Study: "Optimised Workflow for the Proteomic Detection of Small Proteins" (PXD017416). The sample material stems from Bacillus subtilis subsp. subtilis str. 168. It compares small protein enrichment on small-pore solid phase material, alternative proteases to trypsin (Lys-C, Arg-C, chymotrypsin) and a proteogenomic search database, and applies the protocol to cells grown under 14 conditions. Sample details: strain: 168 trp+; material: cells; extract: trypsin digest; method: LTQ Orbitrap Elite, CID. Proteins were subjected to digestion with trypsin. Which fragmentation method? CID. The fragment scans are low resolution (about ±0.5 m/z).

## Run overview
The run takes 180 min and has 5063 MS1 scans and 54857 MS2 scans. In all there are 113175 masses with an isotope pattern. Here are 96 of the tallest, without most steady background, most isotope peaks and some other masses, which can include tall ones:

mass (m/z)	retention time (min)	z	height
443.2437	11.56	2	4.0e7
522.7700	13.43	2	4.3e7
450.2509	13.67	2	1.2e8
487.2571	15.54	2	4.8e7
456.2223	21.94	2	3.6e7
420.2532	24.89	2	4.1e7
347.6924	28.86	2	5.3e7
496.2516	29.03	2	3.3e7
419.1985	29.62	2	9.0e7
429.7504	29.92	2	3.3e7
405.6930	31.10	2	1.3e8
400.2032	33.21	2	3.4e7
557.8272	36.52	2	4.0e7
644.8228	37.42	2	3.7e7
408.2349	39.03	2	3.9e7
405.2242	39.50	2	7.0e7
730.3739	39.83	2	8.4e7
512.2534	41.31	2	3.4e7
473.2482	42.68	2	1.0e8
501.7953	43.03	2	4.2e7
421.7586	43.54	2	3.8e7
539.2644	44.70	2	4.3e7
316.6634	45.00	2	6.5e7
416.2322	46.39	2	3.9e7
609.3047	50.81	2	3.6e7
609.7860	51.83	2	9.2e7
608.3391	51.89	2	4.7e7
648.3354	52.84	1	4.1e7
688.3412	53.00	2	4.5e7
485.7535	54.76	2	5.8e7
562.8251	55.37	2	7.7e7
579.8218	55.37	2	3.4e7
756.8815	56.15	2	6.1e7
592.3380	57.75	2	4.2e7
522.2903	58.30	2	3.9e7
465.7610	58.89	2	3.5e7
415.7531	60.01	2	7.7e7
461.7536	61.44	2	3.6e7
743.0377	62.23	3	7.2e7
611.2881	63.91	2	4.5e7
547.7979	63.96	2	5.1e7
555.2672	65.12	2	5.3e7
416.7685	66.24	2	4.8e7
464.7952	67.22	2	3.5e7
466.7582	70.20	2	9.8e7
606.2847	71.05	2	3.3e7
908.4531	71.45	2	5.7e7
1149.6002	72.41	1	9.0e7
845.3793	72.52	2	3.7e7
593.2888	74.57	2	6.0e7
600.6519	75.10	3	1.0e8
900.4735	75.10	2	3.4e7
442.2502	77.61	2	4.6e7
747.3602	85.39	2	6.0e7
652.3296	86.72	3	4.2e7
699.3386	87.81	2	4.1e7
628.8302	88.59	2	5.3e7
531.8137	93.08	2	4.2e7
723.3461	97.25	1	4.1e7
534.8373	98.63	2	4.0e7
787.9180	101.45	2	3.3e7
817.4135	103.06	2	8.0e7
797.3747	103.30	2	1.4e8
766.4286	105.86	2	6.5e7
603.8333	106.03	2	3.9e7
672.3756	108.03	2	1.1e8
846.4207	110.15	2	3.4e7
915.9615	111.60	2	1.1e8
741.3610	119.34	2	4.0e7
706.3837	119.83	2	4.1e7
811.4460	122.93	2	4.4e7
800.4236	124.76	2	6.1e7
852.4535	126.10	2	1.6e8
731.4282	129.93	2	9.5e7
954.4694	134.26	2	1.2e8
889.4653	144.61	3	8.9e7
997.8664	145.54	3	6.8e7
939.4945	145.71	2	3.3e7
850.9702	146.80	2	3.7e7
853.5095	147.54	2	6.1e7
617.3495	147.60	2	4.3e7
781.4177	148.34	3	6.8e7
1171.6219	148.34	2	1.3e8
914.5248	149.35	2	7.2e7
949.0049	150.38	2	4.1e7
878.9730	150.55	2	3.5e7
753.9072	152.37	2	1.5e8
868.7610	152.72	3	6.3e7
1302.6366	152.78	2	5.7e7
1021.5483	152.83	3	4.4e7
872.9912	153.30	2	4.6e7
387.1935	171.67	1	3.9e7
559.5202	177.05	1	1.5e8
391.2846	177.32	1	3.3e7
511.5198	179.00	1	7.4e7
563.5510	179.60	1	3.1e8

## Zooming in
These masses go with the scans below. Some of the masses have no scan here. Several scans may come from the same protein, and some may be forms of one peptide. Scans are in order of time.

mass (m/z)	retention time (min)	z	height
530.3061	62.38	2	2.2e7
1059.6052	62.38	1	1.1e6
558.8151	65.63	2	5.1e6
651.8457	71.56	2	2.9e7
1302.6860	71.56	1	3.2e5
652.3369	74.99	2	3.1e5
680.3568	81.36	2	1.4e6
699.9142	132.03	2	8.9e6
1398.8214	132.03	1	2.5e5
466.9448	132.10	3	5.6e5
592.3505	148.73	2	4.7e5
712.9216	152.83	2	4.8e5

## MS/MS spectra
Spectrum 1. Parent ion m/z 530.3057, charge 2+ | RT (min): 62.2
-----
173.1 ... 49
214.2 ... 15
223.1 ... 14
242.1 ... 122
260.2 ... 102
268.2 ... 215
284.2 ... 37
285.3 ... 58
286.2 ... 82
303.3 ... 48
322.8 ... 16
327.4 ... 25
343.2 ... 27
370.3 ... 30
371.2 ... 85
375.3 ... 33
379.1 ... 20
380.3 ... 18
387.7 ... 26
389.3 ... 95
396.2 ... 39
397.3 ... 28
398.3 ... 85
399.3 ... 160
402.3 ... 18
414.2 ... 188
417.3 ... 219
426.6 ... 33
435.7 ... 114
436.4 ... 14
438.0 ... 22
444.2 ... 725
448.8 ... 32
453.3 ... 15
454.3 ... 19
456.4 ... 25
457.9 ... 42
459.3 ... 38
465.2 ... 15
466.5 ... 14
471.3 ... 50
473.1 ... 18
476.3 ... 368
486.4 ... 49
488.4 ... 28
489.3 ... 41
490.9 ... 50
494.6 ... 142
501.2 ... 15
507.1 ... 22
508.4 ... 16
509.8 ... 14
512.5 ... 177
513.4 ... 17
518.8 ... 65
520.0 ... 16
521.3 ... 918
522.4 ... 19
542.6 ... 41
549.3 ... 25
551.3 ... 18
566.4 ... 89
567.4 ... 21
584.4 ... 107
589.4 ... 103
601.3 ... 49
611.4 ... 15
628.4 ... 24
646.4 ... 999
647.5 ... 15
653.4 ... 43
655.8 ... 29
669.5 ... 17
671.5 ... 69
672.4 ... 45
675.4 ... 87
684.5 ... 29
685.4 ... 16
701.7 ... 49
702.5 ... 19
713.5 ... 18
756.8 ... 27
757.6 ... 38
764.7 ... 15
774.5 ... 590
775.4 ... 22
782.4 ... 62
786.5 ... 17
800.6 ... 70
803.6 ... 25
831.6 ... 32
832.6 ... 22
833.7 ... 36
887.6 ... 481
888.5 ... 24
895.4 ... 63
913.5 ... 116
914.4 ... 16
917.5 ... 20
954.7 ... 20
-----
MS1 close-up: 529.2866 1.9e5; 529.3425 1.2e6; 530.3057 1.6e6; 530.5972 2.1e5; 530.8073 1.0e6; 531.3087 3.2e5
Interpretation: ATLQGLSELK
Certainty: near certain, 99%
Protein: Small ribosomal subunit protein uS5 (rpsE, P21467)
Peak annotations:
y6 646.4
precursor-H2O²⁺ 521.3
y8²⁺ 444.2
y7 774.5
y8 887.6
y4 476.3
b3-H2O 268.2
b4 414.2
y2-H2O 242.1
b9 913.5
b6 584.4
y5 589.4
y2 260.2
y3 389.3
b6-H2O 566.4
y3-H2O 371.2
b3 286.2
b8 800.6
b7 671.5
b9-H2O 895.4
b8-H2O 782.4
b5 471.3
b2 173.1
b7-H2O 653.4
b4-H2O 396.2
y4-NH3 459.3
y7²⁺ 387.7
y6-H2O 628.4
y8+i 888.5
y7+i 775.4
b9+i 914.4
y6+i 647.5

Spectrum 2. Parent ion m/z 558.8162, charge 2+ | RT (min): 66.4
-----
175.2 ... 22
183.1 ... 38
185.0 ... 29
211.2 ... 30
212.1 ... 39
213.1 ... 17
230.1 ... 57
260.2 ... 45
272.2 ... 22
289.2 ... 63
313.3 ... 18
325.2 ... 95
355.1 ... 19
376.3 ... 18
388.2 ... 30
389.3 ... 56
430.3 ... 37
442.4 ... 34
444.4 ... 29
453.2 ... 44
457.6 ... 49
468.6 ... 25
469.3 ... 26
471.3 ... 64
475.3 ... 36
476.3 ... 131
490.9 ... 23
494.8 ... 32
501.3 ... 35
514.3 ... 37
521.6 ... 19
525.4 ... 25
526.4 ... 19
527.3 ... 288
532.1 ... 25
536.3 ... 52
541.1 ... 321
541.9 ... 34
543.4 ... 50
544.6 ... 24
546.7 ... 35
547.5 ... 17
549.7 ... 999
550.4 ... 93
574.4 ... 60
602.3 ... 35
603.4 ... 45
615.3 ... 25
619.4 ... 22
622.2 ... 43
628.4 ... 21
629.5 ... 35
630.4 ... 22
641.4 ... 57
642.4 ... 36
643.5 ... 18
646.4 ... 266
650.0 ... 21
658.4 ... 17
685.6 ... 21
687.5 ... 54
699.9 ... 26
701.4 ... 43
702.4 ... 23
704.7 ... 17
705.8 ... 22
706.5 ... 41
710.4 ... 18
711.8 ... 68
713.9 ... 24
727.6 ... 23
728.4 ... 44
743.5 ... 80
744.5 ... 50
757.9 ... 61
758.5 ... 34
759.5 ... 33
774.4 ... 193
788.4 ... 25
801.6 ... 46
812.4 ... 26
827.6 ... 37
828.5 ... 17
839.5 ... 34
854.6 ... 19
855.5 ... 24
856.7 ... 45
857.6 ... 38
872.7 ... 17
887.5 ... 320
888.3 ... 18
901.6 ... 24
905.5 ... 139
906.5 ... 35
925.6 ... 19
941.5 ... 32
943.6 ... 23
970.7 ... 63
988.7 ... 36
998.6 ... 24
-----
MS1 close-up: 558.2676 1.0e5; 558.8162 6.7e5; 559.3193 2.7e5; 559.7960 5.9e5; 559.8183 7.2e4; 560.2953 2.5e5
Compared with scan 1, this peptide measures about 57.02 Da heavier. Recurring here: scan 1's y2, y3, y4, y6, y7 and y8. Moved by the same mass: scan 1's b2 to 230.1, b4 to 471.3, b6 to 641.4, b7 to 728.4.
Interpretation: (+57.02)-ATLQGLSELK
Certainty: likely, 80%
Protein: Small ribosomal subunit protein uS5 (rpsE, P21467), if the peptide is right
Peak annotations:
precursor-H2O²⁺ 549.7
y8 887.5
y6 646.4
y7 774.4
y4 476.3
b3-H2O 325.2
b4 471.3
b2 230.1
b6 641.4
y3 389.3
y2 260.2
b7 728.4
b4-H2O 453.2
b2-H2O 212.1
y9 988.7
b8-H2O 839.5
y6-H2O 628.4
b7-H2O 710.4
y8+i 888.3

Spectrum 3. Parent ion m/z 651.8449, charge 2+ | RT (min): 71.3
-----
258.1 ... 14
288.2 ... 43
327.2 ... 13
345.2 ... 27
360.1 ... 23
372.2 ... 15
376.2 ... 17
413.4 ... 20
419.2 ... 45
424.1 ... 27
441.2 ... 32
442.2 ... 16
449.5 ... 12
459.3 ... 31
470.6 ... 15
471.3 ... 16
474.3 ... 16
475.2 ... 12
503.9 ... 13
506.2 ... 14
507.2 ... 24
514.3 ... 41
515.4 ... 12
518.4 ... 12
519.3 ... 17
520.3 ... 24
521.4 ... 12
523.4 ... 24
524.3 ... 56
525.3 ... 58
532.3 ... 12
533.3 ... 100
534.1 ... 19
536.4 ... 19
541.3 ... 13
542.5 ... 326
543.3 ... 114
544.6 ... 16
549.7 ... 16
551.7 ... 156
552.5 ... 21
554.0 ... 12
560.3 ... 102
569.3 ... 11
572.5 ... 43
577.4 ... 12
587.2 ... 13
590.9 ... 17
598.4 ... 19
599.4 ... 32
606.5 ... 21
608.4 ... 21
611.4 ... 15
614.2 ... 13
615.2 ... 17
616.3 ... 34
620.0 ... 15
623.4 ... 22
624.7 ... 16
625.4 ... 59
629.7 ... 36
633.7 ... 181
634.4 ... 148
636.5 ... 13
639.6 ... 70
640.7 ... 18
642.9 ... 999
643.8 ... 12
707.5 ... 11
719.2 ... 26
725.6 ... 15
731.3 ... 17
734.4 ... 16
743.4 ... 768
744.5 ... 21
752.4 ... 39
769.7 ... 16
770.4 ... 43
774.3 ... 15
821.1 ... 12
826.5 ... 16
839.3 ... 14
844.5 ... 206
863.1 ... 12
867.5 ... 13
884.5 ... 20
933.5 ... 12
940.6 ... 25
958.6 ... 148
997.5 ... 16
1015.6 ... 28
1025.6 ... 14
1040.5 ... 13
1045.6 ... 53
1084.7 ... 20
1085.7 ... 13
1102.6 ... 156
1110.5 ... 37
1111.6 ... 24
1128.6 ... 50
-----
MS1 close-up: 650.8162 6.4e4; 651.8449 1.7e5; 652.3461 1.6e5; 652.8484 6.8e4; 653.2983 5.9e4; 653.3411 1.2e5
Interpretation: SLGSNTPINMIR
Certainty: near certain, 99%
Protein: Small ribosomal subunit protein uS5 (rpsE, P21467)
Peak annotations:
precursor-H2O²⁺ 642.9
y6 743.4
y7 844.5
y10²⁺ 551.7
y10 1102.6
y8 958.6
b6 560.3
y4 533.3
y9 1045.6
b11 1128.6
y3 419.2
y2 288.2
b8 770.4
b8-H2O 752.4
b11-H2O 1110.5
b5-H2O 441.2
b5 459.3
b10 1015.6
b4 345.2
y8-H2O 940.6
y9²⁺ 523.4
y11²⁺ 608.4
y6+i 744.5
b9 884.5
y4+i 534.1

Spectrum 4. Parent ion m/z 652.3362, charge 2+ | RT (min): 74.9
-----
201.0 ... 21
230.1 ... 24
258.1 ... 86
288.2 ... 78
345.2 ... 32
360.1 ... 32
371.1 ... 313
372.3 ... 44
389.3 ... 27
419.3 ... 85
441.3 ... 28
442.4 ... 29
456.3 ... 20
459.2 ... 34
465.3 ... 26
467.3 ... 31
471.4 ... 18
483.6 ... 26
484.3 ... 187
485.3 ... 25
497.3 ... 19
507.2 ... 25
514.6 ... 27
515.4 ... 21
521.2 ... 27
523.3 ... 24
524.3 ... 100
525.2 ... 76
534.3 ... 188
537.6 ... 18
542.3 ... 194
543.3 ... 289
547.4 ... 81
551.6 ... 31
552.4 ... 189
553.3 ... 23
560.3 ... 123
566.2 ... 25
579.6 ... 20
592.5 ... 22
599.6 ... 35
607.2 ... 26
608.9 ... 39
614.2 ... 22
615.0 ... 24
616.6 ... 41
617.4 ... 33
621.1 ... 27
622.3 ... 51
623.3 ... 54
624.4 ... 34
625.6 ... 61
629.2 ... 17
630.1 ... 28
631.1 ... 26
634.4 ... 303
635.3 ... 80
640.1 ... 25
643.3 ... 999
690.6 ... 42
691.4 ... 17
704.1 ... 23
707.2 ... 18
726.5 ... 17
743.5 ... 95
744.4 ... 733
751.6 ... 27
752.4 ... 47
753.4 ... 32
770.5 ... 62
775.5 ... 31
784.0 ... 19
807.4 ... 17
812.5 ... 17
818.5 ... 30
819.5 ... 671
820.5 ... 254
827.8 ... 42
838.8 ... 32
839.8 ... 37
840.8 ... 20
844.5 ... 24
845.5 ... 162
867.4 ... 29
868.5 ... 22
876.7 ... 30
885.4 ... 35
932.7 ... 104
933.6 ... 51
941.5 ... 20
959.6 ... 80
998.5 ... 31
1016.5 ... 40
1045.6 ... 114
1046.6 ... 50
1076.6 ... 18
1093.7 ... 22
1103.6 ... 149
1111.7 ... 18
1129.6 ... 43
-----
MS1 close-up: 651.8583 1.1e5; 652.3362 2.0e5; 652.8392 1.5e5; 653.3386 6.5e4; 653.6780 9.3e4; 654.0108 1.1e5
Compared with scan 3, the neutral mass is about 0.98 Da heavier. Recurring here: scan 3's b4, b5, b6, b8, y2 and y3.
Interpretation: SLGSNTPIN(+0.98)MIR
Certainty: near certain, 99%
Protein: Small ribosomal subunit protein uS5 (rpsE, P21467)
Peak annotations:
precursor-H2O²⁺ 643.3
y6 744.4
b6-NH3 or y10-H2O²⁺ 543.3
b6-H2O 542.3
y10²⁺ 552.4
y4 534.3
y7 845.5
y10 1103.6
b6 560.3
b3 258.1
y3 419.3
y8 959.6
y2 288.2
b8 770.5
b8-H2O 752.4
b11 1129.6
b10 1016.5
b9 885.4
b5 459.2
b4 345.2
b10-H2O 998.5
b9-H2O 867.4
b5-H2O 441.3
a3 230.1
y8-H2O 941.5

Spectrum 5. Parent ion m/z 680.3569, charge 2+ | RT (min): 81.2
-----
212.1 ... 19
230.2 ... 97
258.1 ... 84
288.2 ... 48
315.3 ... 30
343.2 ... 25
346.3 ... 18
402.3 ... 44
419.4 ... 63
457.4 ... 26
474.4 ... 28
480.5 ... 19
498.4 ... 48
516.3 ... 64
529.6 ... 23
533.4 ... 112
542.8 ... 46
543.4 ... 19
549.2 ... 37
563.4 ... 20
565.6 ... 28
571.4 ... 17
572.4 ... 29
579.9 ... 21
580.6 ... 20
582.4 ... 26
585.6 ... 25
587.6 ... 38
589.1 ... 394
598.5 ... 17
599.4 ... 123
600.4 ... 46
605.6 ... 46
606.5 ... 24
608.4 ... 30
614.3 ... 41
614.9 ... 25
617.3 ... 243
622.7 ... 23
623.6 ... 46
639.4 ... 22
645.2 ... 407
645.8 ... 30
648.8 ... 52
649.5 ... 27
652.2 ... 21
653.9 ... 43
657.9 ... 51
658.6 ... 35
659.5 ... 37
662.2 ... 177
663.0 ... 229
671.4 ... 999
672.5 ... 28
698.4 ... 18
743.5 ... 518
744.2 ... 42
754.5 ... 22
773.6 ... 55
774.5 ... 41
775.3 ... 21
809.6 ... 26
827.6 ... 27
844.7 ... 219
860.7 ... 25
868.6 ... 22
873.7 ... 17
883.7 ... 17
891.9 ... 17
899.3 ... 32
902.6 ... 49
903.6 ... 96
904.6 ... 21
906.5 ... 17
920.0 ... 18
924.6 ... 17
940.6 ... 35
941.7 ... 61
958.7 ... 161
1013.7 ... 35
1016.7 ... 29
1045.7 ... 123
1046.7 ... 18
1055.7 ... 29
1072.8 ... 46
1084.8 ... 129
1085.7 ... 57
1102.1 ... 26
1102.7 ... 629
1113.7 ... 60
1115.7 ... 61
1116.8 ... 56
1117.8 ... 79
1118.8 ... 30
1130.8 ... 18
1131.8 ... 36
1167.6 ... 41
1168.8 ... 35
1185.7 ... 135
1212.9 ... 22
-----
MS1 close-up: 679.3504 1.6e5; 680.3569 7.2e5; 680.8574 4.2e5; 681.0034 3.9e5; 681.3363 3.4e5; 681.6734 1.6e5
Against scan 3, the neutral mass is about 57.02 Da heavier. Shared peaks include that scan's y2, y3, y4, y6, y7, y8, y9 and y10. Shifted by that mass: scan 3's b6 to 617.3, b10 to 1072.8, b11 to 1185.7.
Interpretation: (+57.02)-SLGSNTPINMIR
Certainty: likely, 75%
Protein: Small ribosomal subunit protein uS5 (rpsE, P21467), if the peptide is right
Peak annotations:
precursor-H2O²⁺ 671.4
y10 1102.7
y6 743.5
b6 617.3
y7 844.7
y8 958.7
b11 1185.7
y10-H2O 1084.8
b6-H2O 599.4
y9 1045.7
y4 533.4
a2 230.2
b2 258.1
y3 419.4
b5-H2O 498.4
y2 288.2
b10 1072.8
b11-H2O 1167.6
y8-H2O 940.6
b3 315.3
b10-NH3 1055.7
b8-H2O 809.6
y9+i 1046.7

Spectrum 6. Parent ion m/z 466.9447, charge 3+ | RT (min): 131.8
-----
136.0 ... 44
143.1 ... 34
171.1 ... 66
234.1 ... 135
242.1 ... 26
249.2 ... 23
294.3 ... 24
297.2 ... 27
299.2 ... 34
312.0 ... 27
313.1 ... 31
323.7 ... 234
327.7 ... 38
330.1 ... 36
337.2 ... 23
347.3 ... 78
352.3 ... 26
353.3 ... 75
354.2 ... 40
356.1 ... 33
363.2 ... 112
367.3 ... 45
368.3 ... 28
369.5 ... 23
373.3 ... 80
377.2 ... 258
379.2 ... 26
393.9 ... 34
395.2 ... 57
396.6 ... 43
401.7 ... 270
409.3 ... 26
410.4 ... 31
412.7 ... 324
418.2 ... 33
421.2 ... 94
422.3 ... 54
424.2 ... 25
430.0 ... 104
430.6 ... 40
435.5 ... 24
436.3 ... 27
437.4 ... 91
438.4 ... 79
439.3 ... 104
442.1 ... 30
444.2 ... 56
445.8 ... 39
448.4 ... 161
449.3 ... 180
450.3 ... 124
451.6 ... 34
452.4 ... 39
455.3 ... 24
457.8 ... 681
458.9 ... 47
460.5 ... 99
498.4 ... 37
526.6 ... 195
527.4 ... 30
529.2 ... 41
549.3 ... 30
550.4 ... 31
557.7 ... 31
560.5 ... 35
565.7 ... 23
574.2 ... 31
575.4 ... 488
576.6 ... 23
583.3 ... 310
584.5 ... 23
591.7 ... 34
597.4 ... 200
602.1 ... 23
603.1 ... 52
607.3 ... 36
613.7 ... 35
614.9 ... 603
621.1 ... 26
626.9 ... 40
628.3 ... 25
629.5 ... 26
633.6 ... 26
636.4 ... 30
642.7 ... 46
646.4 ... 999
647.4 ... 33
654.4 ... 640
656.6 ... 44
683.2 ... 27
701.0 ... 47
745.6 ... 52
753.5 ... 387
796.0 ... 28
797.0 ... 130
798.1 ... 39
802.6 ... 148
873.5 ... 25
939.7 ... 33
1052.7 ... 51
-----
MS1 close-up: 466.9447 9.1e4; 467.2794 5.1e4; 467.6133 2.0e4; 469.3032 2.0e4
Interpretation: AVLELAGVADILSK
Certainty: near certain, 99%
Protein: Small ribosomal subunit protein uS5 (rpsE, P21467)
Peak annotations:
y6 646.4
b7 654.4
y12²⁺ 614.9
y5 575.4
b8 753.5
b9²⁺ 412.7
b12²⁺ 583.3
y8²⁺ 401.7
b8²⁺ 377.2
y6²⁺ 323.7
b6 597.4
y8 802.6
y2 234.1
y4 460.5
y9²⁺ 437.4
y7²⁺ 373.3
y3 347.3
b11 1052.7
y6+i 647.4
y9 873.5
y5+i 576.6

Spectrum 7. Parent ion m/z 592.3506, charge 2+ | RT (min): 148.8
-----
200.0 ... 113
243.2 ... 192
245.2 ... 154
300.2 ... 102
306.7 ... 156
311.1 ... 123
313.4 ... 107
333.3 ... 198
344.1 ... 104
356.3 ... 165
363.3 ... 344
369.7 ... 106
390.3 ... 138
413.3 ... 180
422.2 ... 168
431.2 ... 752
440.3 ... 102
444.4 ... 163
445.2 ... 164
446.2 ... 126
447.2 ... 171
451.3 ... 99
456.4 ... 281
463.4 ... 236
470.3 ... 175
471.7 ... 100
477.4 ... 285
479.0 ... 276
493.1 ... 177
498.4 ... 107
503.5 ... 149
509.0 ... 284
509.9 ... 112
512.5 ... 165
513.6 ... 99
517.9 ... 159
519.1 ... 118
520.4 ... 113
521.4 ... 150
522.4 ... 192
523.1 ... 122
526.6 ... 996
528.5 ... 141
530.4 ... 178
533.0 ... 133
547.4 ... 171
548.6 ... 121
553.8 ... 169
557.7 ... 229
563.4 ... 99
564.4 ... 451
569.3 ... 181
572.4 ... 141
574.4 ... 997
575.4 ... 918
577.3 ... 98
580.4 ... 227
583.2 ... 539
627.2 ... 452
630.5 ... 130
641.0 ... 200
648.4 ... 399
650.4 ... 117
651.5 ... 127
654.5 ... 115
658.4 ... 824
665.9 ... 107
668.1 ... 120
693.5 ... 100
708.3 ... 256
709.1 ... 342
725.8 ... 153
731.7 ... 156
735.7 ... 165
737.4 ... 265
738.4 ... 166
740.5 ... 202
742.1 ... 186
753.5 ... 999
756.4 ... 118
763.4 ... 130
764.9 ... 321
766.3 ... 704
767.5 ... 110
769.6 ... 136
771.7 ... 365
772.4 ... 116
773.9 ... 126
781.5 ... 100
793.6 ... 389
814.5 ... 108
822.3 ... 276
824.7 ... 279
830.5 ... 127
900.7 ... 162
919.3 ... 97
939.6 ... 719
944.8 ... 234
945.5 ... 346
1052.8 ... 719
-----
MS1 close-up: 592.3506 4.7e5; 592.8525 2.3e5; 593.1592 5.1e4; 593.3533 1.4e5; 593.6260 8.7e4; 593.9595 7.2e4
Relative to scan 6, the neutral mass is about 215.13 Da lighter. The peaks in common include scan 6's b7, b8 and b11. Moved by the same mass: scan 6's y4 to 245.2 (y2 here), y6 to 431.2 (y4 here), y9 to 658.4 (y7 here).
Interpretation: AVLELAGVADIL
Certainty: near certain, 99%
Protein: Small ribosomal subunit protein uS5 (rpsE, P21467)
Peak annotations:
b8 753.5
b5 526.6
y7 658.4
y4 431.2
b10 939.6
b11 1052.8
precursor-H2O²⁺ 583.2
y8 771.7
b9 824.7
b4 413.3
y5 530.4
y9 900.7
y2 245.2
b7 654.5

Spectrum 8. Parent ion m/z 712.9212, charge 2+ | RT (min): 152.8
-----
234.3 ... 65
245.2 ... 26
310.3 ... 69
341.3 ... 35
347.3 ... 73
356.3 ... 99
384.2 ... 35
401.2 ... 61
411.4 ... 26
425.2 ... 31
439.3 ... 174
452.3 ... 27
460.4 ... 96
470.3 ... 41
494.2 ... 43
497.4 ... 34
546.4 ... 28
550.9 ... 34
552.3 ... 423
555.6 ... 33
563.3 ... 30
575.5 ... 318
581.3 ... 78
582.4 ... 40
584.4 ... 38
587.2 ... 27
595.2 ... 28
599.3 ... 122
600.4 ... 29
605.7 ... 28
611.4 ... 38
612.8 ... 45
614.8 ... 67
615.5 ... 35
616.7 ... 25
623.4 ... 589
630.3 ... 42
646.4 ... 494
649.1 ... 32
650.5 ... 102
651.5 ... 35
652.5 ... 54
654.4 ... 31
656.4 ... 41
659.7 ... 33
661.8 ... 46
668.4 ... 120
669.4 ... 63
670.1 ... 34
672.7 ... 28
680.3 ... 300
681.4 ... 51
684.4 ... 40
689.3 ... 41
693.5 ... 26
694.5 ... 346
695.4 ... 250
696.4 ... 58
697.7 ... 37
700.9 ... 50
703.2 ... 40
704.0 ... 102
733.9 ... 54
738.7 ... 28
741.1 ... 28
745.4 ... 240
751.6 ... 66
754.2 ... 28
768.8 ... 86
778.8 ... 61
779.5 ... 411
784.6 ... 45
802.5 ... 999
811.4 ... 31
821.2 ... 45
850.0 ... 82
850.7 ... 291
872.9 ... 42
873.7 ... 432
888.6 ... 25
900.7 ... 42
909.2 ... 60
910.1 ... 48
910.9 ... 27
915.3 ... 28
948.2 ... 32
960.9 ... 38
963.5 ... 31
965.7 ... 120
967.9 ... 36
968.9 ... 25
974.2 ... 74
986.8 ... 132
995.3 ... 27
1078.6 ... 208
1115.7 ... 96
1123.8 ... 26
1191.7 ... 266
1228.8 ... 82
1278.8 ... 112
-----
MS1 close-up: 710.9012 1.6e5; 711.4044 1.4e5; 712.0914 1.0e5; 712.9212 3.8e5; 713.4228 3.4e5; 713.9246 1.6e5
Against scan 6, the neutral mass is about 26.02 Da heavier. The peaks in common include scan 6's y3, y4, y5, y6, y8 and y9. Moved by the same mass: that scan's b6 to 623.4, b7 to 680.3, b8 to 779.5, b11 to 1078.6.
Interpretation: (+26.02)-AVLELAGVADILSK
Certainty: very likely, 90%
Protein: Small ribosomal subunit protein uS5 (rpsE, P21467)
Peak annotations:
y8 802.5
b6 623.4
y6 646.4
y9 873.7
b5 552.3
b8 779.5
y5 575.5
b7 680.3
b9 850.7
b12 1191.7
y7 745.4
b11 1078.6
b4 439.3
y10 986.8
b10 965.7
b13 1278.8
precursor-H2O²⁺ 704.0
y4 460.4
y11 1115.7
y12 1228.8
y3 347.3
b3 310.3
b7+i 681.4

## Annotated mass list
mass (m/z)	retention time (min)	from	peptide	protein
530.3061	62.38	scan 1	ATLQGLSELK	rpsE
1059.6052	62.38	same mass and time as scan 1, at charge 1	ATLQGLSELK	rpsE
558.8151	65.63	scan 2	(+57.02)-ATLQGLSELK (uncertain)	rpsE, if the peptide is right
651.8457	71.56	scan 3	SLGSNTPINMIR	rpsE
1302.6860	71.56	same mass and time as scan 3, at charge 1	SLGSNTPINMIR	rpsE
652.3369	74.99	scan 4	SLGSNTPIN(+0.98)MIR	rpsE
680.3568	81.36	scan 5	(+57.02)-SLGSNTPINMIR (uncertain)	rpsE, if the peptide is right
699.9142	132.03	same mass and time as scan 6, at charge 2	AVLELAGVADILSK	rpsE
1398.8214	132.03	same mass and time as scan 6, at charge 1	AVLELAGVADILSK	rpsE
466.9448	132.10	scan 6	AVLELAGVADILSK	rpsE
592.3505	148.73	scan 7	AVLELAGVADIL	rpsE
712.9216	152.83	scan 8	(+26.02)-AVLELAGVADILSK	rpsE

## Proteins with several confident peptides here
- Scans 1, 3, 4, 6, 7 and 8: 4 peptides of Small ribosomal subunit protein uS5 (rpsE, P21467). These scans cover residues 113-148 of its 166 residues. Scans 2 and 5 may belong here too.